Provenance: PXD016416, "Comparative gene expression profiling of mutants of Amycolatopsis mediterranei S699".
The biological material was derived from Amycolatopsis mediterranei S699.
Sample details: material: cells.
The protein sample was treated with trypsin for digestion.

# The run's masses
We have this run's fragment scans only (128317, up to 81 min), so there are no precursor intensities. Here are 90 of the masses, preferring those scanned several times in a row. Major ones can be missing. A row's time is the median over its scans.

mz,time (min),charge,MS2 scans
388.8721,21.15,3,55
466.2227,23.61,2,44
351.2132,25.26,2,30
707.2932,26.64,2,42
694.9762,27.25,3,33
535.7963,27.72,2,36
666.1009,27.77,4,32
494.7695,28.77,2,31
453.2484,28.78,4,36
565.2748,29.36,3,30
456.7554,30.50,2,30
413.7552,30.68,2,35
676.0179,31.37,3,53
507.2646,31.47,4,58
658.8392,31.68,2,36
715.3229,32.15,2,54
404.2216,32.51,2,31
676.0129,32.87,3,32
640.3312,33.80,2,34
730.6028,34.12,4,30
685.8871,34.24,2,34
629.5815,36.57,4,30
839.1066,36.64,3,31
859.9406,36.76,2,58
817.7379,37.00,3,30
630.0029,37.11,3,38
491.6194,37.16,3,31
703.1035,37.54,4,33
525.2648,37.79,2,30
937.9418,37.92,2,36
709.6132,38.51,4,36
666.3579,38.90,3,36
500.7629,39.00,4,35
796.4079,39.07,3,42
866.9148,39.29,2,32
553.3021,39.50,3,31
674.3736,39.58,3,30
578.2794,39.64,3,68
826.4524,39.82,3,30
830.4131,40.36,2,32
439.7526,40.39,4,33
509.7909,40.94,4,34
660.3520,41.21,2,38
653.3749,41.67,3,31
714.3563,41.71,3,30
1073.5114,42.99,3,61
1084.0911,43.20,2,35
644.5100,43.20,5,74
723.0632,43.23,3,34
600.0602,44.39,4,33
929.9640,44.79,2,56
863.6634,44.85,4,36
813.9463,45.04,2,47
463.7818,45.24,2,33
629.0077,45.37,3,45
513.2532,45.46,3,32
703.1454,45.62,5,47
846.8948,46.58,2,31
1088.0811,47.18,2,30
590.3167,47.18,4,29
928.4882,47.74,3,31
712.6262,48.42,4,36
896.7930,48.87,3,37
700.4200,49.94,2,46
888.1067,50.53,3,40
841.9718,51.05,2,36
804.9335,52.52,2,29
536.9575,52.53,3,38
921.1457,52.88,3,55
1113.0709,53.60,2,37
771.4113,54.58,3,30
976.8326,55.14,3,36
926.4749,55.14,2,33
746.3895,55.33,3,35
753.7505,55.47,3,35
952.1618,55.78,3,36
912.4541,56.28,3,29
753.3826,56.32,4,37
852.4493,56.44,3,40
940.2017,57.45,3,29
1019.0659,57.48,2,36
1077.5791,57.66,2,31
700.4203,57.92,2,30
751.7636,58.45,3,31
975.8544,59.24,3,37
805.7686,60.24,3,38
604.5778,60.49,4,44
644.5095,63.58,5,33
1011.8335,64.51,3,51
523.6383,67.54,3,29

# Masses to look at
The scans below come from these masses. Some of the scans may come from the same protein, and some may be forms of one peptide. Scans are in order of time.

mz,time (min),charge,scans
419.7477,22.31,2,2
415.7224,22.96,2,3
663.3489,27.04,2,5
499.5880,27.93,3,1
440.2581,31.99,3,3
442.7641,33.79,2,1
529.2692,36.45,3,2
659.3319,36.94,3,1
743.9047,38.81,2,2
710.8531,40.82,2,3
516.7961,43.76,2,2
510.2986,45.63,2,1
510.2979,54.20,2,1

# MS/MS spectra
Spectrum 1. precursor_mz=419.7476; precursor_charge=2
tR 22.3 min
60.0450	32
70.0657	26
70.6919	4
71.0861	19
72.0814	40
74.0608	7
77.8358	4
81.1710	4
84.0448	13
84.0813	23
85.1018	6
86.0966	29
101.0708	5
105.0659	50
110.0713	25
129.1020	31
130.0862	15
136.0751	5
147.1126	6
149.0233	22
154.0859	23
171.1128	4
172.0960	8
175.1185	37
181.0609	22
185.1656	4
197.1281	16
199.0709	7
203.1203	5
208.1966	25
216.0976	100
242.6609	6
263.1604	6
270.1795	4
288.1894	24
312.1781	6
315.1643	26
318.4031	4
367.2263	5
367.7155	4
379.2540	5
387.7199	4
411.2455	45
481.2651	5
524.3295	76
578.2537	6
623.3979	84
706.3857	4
Ions assigned: 175.1185: y1 +R, 312.1781: y2 +H, 411.2455: y3 +V, 524.3295: y4 +I, 623.3979: y5 +V, 216.0976: b2 +SQ, 315.1643: b3 +V, 367.7155: y6-NH3 2+, 199.0709: b2-NH3, 60.0450: a1, 72.0814: immonium V, 84.0448: immonium Q-NH3, 86.0966: immonium L/I, 101.0708: immonium Q, 110.0713: immonium H
Suggested sequence: SQVIVHR
Est. probability: 99%
Next best: none close
Protein: histidine kinase (RAM_39460, A0A9R0UCS5)

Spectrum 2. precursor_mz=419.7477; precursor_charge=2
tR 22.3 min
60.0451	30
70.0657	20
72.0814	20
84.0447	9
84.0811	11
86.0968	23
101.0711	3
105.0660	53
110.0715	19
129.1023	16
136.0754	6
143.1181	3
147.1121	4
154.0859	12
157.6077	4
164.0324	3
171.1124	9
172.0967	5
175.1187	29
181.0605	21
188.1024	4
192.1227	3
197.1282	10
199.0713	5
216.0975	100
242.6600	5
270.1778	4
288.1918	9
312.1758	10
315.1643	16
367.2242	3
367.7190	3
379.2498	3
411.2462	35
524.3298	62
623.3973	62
Same precursor as scan 1 and at about the same time. Recurring here: that scan's b2, b3, y1, y2, y3, y4 and y5.
Ions assigned: 175.1187: y1 +R, 312.1758: y2 +H, 411.2462: y3 +V, 524.3298: y4 +I, 623.3973: y5 +V, 216.0975: b2 +SQ, 315.1643: b3 +V, 367.7190: y6-NH3 2+, 199.0713: b2-NH3, 60.0451: a1, 188.1024: a2, 72.0814: immonium V, 84.0447: immonium Q-NH3, 86.0968: immonium L/I, 101.0711: immonium Q, 110.0715: immonium H
Suggested sequence: SQVIVHR
Est. probability: 99%
Next best: none close
Protein: histidine kinase (RAM_39460, A0A9R0UCS5)

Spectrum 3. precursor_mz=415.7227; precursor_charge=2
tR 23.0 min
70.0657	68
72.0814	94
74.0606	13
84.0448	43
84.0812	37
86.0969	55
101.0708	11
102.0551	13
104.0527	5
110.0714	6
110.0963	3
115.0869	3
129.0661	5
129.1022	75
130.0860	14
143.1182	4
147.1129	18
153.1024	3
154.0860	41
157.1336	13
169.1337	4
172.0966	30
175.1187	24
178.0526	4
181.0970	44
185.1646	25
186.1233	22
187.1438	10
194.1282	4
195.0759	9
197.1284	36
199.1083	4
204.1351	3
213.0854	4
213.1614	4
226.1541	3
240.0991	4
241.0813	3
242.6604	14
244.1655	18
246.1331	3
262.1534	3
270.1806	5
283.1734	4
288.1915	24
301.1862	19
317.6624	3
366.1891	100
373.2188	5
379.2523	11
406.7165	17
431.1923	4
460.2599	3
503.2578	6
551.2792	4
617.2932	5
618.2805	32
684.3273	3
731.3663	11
Ions assigned: -
Suggested sequence: not identified

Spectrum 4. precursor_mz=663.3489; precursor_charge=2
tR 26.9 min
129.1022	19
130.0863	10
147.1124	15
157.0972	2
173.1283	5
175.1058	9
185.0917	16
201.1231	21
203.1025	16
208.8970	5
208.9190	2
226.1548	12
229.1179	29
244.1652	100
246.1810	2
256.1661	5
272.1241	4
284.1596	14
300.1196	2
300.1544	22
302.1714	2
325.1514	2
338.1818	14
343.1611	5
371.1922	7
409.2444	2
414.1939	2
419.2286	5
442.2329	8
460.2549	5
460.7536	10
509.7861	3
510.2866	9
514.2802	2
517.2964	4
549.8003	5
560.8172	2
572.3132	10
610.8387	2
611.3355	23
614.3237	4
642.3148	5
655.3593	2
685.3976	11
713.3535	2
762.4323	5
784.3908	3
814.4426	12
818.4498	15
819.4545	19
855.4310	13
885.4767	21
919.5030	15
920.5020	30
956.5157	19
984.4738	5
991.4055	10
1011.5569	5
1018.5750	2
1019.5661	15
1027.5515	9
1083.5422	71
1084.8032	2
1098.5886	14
Ions assigned: -
Suggested sequence: no confident match
A peptide near this m/z would explain some peaks: VEAAAAEIGRDPK (2+), giving 147.1124: y1, 229.1179: b2, 244.1652: y2, 300.1544: b3, 371.1922: b4, 442.2329: b5, 572.3132: y5, 685.3976: y6, 814.4426: y7, 885.4767: y8, 956.5157: y9, 1027.5515: y10, 1083.5422: b11, 1098.5886: y11

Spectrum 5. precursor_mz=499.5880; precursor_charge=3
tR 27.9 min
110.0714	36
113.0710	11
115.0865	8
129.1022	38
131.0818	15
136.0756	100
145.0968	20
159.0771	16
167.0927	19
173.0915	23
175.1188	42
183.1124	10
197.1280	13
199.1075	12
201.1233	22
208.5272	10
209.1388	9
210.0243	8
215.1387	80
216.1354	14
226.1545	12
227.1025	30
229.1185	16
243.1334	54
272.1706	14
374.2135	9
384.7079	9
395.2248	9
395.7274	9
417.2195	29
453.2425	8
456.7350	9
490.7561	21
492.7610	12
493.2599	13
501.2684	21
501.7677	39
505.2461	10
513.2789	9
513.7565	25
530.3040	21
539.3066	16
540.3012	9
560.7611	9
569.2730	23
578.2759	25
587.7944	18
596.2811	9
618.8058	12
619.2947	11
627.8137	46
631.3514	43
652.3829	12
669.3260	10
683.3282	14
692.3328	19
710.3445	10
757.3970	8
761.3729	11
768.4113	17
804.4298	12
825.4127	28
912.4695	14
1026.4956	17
Ions assigned: 175.1188: y1 +R, 417.2195: y4 +GNA, 530.3040: y5 +I, 631.3514: y6 +T, 768.4113: y7 +H, 384.7079: y7 2+, 912.4695: y9 +SG, 456.7350: y9 2+, 513.7565: y10 2+ +N, 578.2759: y11 2+ +E, 627.8137: y12 2+ +V, 692.3328: y13 2+ +E, 243.1334: b2 +LE, 513.2789: y5-NH3, 505.2461: y10-NH3 2+, 618.8058: y12-H2O 2+, 619.2947: y12-NH3 2+, 683.3282: y13-H2O 2+, 560.7611: b11-NH3 2+, 215.1387: a2, 201.1233: int(EV-CO), 229.1185: int(EV), 110.0714: immonium H
Suggested sequence: LEVENSGHTIGNAR
Est. probability: 99%
Next best: none close
Protein: Phenylacetaldehyde dehydrogenase (RAM_09180, A0A9R0NTF2)

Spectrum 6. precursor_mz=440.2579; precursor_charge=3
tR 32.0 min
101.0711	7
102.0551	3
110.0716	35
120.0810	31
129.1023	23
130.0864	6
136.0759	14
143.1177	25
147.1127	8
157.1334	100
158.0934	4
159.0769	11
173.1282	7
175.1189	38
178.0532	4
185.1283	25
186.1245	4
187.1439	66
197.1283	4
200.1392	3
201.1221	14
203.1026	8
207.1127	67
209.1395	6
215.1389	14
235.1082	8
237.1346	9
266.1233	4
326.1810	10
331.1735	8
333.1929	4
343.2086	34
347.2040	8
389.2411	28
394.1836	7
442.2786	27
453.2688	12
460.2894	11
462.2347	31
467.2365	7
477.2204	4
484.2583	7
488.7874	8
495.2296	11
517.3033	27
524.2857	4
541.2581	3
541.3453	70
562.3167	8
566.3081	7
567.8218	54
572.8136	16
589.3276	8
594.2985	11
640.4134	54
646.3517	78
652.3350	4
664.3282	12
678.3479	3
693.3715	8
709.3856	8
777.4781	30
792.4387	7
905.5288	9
Ions assigned: 175.1189: y1 +R, 343.2086: y3 +PA, 442.2786: y4 +V, 541.3453: y5 +V, 640.4134: y6 +V, 777.4781: y7 +H, 389.2411: y7 2+, 905.5288: y9 +GA, 453.2688: y9 2+, 517.3033: y11 2+ +GA, 567.8218: y12 2+ +T, 185.1283: b2 +AL, 488.7874: b11 2+, 158.0934: y1-NH3, 326.1810: y3-NH3, 524.2857: b7-H2O, 331.1735: b8-H2O 2+, 157.1334: a2, 159.0769: int(TG), 187.1439: int(LT-CO), 197.1283: int(VP), 209.1395: int(HV-CO), 215.1389: int(LT), 237.1346: int(HV), 266.1233: int(GAH), 110.0716: immonium H
Suggested sequence: ALTGAGAHVVVPAR
Est. probability: 99%
Next best: none close
Protein: Probable oxidoreductase (RAM_30430, A0A9R0UB89)

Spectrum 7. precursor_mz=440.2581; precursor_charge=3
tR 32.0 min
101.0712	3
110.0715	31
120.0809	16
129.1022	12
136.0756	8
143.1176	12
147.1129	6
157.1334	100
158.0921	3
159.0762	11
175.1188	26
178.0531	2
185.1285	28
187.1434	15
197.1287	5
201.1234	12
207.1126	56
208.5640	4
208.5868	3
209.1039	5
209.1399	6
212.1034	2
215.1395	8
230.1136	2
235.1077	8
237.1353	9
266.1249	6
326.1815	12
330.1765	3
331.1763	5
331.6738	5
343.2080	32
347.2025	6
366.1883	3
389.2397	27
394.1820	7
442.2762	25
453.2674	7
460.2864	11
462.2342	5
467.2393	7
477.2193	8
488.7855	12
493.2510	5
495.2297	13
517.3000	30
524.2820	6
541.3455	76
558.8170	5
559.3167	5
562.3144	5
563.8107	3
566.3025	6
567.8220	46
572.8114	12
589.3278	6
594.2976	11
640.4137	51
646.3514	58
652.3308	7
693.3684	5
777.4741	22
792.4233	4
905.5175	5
The same precursor as scan 6 and at about the same time. Recurring here: that scan's y4, y5, y6, y7, y7 2+, y9 2+, y11 2+ and y12 2+.
Ions assigned: 175.1188: y1 +R, 343.2080: y3 +PA, 442.2762: y4 +V, 541.3455: y5 +V, 640.4137: y6 +V, 777.4741: y7 +H, 389.2397: y7 2+, 453.2674: y9 2+ +GA, 517.3000: y11 2+ +GA, 567.8220: y12 2+ +T, 185.1285: b2 +AL, 488.7855: b11 2+, 158.0921: y1-NH3, 326.1815: y3-NH3, 558.8170: y12-H2O 2+, 524.2820: b7-H2O, 331.1763: b8-H2O 2+, 157.1334: a2, 159.0762: int(TG), 187.1434: int(LT-CO), 197.1287: int(VP), 209.1039: int(AH), 209.1399: int(HV-CO), 212.1034: int(TGA-H2O), 215.1395: int(LT), 230.1136: int(TGA), 237.1353: int(HV), 266.1249: int(GAH), 110.0715: immonium H, 559.3167: y12-H2O 2+ isotope
Suggested sequence: ALTGAGAHVVVPAR
Est. probability: 99%
Next best: none close
Protein: Probable oxidoreductase (RAM_30430, A0A9R0UB89)

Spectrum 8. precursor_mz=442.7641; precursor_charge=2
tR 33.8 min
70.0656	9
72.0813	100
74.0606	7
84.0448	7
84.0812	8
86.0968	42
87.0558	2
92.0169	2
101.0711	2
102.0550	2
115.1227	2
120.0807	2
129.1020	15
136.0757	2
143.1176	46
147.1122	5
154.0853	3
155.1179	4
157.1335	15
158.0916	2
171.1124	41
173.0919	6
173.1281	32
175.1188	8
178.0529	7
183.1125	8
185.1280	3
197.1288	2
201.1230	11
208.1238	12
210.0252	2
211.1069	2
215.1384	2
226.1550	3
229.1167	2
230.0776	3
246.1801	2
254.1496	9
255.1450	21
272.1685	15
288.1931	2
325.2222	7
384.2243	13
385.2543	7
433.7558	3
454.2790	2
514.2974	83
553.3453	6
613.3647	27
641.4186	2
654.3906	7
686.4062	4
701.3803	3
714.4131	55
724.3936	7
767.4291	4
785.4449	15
Ions assigned: -
Suggested sequence: unknown

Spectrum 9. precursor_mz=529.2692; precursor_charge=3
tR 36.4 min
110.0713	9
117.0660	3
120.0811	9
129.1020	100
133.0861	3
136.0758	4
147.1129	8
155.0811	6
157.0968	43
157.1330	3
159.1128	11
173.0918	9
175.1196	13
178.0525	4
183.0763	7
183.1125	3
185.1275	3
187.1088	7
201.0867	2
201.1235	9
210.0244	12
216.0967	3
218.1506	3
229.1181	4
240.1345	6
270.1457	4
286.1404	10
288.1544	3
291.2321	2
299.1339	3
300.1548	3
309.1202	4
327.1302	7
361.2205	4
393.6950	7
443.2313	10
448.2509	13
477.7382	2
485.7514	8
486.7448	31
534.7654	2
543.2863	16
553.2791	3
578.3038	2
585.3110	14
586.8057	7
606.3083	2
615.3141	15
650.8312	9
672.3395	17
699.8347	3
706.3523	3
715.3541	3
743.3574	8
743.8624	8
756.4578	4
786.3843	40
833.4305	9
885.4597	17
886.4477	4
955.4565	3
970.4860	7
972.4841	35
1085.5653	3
Ions assigned: 175.1196: y1 +R, 361.2205: y3 +SV, 448.2509: y4 +S, 585.3110: y5 +H, 672.3395: y6 +S, 786.3843: y7 +N, 393.6950: y7 2+, 885.4597: y8 +V, 443.2313: y8 2+, 972.4841: y9 +S, 486.7448: y9 2+, 1085.5653: y10 +L, 543.2863: y10 2+, 586.8057: y11 2+ +S, 615.3141: y12 2+ +G, 650.8312: y13 2+ +A, 715.3541: y14 2+ +E, 157.0968: b2 +GV, 286.1404: b3 +E, 706.3523: b15 2+, 955.4565: y9-NH3, 477.7382: y9-H2O 2+, 534.7654: y10-NH3 2+, 606.3083: y12-H2O 2+, 129.1020: a2, 159.1128: int(SV-CO), 173.0918: int(EA-CO), 183.0763: int(EA-H2O), 183.1125: int(SL-H2O), 187.1088: int(SV), 201.0867: int(EA), 201.1235: int(SL), 216.0967: int(AGS), 229.1181: int(VE), 270.1457: int(SLS-H2O), 288.1544: int(SLS), 300.1548: int(VEA), 110.0713: immonium H
Suggested sequence: GVEAGSLSVNSHSSVR
Est. probability: 99%
Next best: none close
Protein: Phenylacetaldehyde dehydrogenase (RAM_09180, A0A9R0NTF2)

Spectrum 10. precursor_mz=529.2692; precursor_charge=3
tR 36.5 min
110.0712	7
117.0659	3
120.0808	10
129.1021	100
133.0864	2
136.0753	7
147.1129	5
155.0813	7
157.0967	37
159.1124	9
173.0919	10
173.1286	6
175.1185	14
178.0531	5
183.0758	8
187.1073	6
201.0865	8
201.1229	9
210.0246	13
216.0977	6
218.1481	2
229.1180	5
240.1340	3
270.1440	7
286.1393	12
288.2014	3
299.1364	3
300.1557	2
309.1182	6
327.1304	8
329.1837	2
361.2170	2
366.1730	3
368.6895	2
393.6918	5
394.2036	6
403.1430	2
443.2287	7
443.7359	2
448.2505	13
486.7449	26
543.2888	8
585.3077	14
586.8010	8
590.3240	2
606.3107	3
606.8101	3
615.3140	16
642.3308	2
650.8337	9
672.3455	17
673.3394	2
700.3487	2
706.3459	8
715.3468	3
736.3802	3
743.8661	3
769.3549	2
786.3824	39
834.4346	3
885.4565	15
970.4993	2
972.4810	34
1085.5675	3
Same precursor as scan 9 and at about the same time. Shared peaks include that scan's y9, y9 2+, y10, y10 2+, y11 2+, y12 2+, y13 2+ and y14 2+.
Ions assigned: 175.1185: y1 +R, 361.2170: y3 +SV, 448.2505: y4 +S, 585.3077: y5 +H, 672.3455: y6 +S, 786.3824: y7 +N, 393.6918: y7 2+, 885.4565: y8 +V, 443.2287: y8 2+, 972.4810: y9 +S, 486.7449: y9 2+, 1085.5675: y10 +L, 543.2888: y10 2+, 586.8010: y11 2+ +S, 615.3140: y12 2+ +G, 650.8337: y13 2+ +A, 715.3468: y14 2+ +E, 157.0967: b2 +GV, 286.1393: b3 +E, 706.3459: b15 2+, 769.3549: y7-NH3, 606.3107: y12-H2O 2+, 129.1021: a2, 159.1124: int(SV-CO), 173.0919: int(EA-CO), 173.1286: int(SL-CO), 183.0758: int(EA-H2O), 187.1073: int(SV), 201.0865: int(EA), 201.1229: int(SL), 216.0977: int(AGS), 229.1180: int(VE), 300.1557: int(VEA), 329.1837: int(AGSL), 110.0712: immonium H, 606.8101: y12-H2O 2+ isotope
Suggested sequence: GVEAGSLSVNSHSSVR
Est. probability: 99%
Next best: none close
Protein: Phenylacetaldehyde dehydrogenase (RAM_09180, A0A9R0NTF2)

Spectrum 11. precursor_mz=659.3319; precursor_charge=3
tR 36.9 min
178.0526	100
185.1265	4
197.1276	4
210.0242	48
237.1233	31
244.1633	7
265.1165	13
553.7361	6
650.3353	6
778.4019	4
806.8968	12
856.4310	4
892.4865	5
Ions assigned: 244.1633: y2 +PK, 778.4019: y15 2+, 806.8968: y16 2+ +G, 856.4310: y17 2+ +V, 265.1165: b2 +TY, 237.1233: a2
Suggested sequence: TYVGQVGAYHAQLDASAPK
Est. probability: 60%
Next best: another sequence or form [40%]
Protein: histidine kinase (RAM_39460, A0A9R0UCS5), if the peptide is right

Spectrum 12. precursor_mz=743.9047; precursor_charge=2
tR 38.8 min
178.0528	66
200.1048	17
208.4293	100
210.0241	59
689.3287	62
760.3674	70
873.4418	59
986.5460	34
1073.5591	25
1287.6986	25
Ions assigned: 689.3287: y6, 760.3674: y7 +A, 873.4418: y8 +L, 986.5460: y9 +L, 1073.5591: y10 +S, 1287.6986: y12 +TL, 200.1048: b2 +QA
Suggested sequence: QATLSLLAGQSNQR
Est. probability: 90%
Next best: none close
Protein: histidine kinase (RAM_39460, A0A9R0UCS5)

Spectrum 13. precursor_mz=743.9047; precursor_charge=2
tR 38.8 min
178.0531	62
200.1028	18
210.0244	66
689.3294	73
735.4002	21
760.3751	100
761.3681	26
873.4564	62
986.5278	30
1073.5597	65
Same precursor as scan 12 and at about the same time. The peaks in common include that scan's b2, y6, y7, y8, y9 and y10.
Ions assigned: 689.3294: y6, 760.3751: y7 +A, 873.4564: y8 +L, 986.5278: y9 +L, 1073.5597: y10 +S, 200.1028: b2 +QA, 735.4002: parent-NH3 2+
Suggested sequence: QATLSLLAGQSNQR
Est. probability: 90%
Next best: none close
Protein: histidine kinase (RAM_39460, A0A9R0UCS5)

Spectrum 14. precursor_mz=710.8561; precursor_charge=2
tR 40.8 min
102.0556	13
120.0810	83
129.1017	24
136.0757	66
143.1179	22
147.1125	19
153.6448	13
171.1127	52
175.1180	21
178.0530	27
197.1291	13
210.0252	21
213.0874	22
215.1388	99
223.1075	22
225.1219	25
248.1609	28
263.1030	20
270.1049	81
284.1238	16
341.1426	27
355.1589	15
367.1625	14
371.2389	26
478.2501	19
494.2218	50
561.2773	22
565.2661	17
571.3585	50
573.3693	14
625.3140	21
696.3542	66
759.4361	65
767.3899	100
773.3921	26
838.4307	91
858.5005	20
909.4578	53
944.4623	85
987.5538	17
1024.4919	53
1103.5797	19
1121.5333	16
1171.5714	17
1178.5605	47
Ions assigned: 147.1125: y1 +K, 248.1609: y2 +T, 478.2501: y4 +TE, 625.3140: y5 +F, 696.3542: y6 +A, 767.3899: y7 +A, 838.4307: y8 +A, 909.4578: y9 +A, 1024.4919: y10 +D, 1121.5333: y11 +P, 561.2773: y11 2+, 1178.5605: y12 +G, 129.1017: y1-H2O, 225.1219: b2-H2O, 494.2218: b5-H2O, 565.2661: b6-H2O, 102.0556: a1, 215.1388: a2, 143.1179: int(LG-CO), 171.1127: int(LG), 213.0874: int(PD), 284.1238: int(PDA), 341.1426: int(GPDA), 355.1589: int(PDAA), 120.0810: immonium F
Suggested sequence: ELGPDAAAAFTETK
Est. probability: 90%
Next best: none close
Protein: Phenylacetaldehyde dehydrogenase (RAM_09180, A0A9R0NTF2)

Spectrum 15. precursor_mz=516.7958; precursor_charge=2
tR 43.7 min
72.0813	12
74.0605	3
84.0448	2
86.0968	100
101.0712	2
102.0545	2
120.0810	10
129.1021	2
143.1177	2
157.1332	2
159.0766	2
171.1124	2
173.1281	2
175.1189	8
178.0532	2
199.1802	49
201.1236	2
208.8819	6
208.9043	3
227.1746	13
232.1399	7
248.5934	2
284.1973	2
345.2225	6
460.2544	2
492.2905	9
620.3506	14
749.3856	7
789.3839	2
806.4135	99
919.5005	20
Ions assigned: 175.1189: y1 +R, 232.1399: y2 +G, 345.2225: y3 +L, 492.2905: y4 +F, 620.3506: y5 +Q, 749.3856: y6 +E, 806.4135: y7 +G, 919.5005: y8 +L, 460.2544: y8 2+, 227.1746: b2 +IL, 284.1973: b3 +G, 789.3839: y7-NH3, 199.1802: a2, 143.1177: int(LG-CO), 171.1124: int(LG), 84.0448: immonium E-H2O, 86.0968: immonium L/I, 101.0712: immonium Q, 102.0545: immonium E, 120.0810: immonium F
Suggested sequence: ILGEQFLGR
Est. probability: 99%
Next best: none close
Protein: Phosphoribosylglycinamide formyltransferase (purN, A0A9R0NRL4)

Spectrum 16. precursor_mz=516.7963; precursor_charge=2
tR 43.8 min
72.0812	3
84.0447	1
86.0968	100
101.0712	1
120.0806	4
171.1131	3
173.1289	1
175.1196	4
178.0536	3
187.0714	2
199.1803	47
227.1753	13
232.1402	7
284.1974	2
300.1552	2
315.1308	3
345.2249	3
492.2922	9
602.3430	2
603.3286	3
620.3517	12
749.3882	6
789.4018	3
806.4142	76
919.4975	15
Same precursor as scan 15 and at about the same time. The peaks in common include scan 15's y1, y2, y3, y4, y5, y6, y7 and y8.
Ions assigned: 175.1196: y1 +R, 232.1402: y2 +G, 345.2249: y3 +L, 492.2922: y4 +F, 620.3517: y5 +Q, 749.3882: y6 +E, 806.4142: y7 +G, 919.4975: y8 +L, 227.1753: b2 +IL, 284.1974: b3 +G, 603.3286: y5-NH3, 199.1803: a2, 171.1131: int(LG), 187.0714: int(GE), 300.1552: int(LGE), 315.1308: int(GEQ), 84.0447: immonium E-H2O, 86.0968: immonium L/I, 101.0712: immonium Q, 120.0806: immonium F
Suggested sequence: ILGEQFLGR
Est. probability: 99%
Next best: none close
Protein: Phosphoribosylglycinamide formyltransferase (purN, A0A9R0NRL4)

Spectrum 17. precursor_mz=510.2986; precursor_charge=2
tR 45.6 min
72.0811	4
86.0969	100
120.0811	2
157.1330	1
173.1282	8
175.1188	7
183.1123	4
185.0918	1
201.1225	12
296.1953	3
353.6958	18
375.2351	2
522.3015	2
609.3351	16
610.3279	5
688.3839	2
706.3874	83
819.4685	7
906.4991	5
Ions assigned: 175.1188: y1 +R, 375.2351: y3 +TV, 522.3015: y4 +F, 609.3351: y5 +S, 706.3874: y6 +P, 353.6958: y6 2+, 819.4685: y7 +I, 906.4991: y8 +S, 201.1225: b2 +LS, 688.3839: y6-H2O, 183.1123: b2-H2O, 296.1953: b3-H2O, 173.1282: a2, 185.0918: int(PS), 72.0811: immonium V, 86.0969: immonium L/I, 120.0811: immonium F
Suggested sequence: LSIPSFTVR
Est. probability: 99%
Next best: none close
Protein: Phosphoribosylglycinamide formyltransferase (purN, A0A9R0NRL4)

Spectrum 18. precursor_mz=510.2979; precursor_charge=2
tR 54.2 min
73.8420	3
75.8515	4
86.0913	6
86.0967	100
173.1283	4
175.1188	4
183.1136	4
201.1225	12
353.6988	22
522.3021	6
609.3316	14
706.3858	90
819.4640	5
The same precursor as scan 17, but 9 min later. The peaks in common include that scan's b2, y1, y4, y5, y6, y6 2+ and y7.
Ions assigned: 175.1188: y1 +R, 522.3021: y4 +FTV, 609.3316: y5 +S, 706.3858: y6 +P, 353.6988: y6 2+, 819.4640: y7 +I, 201.1225: b2 +LS, 183.1136: b2-H2O, 173.1283: a2, 86.0967: immonium L/I
Suggested sequence: LSIPSFTVR
Est. probability: 99%
Next best: none close
Protein: Phosphoribosylglycinamide formyltransferase (purN, A0A9R0NRL4)

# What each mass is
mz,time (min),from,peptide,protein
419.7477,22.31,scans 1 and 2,SQVIVHR,histidine kinase (A0A9R0UCS5)
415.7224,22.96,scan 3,unlabelled,-
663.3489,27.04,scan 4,unlabelled,-
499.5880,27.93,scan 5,LEVENSGHTIGNAR,Phenylacetaldehyde dehydrogenase (A0A9R0NTF2)
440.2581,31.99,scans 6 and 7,ALTGAGAHVVVPAR,Probable oxidoreductase (A0A9R0UB89)
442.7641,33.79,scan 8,unlabelled,-
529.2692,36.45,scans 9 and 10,GVEAGSLSVNSHSSVR,Phenylacetaldehyde dehydrogenase (A0A9R0NTF2)
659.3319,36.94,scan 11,TYVGQVGAYHAQLDASAPK (uncertain),"histidine kinase (A0A9R0UCS5), if the peptide is right"
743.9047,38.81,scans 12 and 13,QATLSLLAGQSNQR,histidine kinase (A0A9R0UCS5)
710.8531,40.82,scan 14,ELGPDAAAAFTETK,Phenylacetaldehyde dehydrogenase (A0A9R0NTF2)
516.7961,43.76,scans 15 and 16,ILGEQFLGR,purN
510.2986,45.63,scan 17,LSIPSFTVR,purN
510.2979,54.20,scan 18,LSIPSFTVR,purN

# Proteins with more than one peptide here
- Scans 1, 2, 12 and 13: 2 peptides of histidine kinase (RAM_39460, A0A9R0UCS5). These scans cover residues 56-69 and 412-418 of its 864 residues. Scan 11 may belong here too.
- Scans 5, 9, 10 and 14: 3 peptides of Phenylacetaldehyde dehydrogenase (RAM_09180, A0A9R0NTF2). These scans cover residues 70-83, 403-418 and 434-447 of its 455 residues.
- Scans 15, 16, 17 and 18: 2 peptides of Phosphoribosylglycinamide formyltransferase (purN, A0A9R0NRL4). These scans cover residues 55-63 and 97-105 of its 205 residues.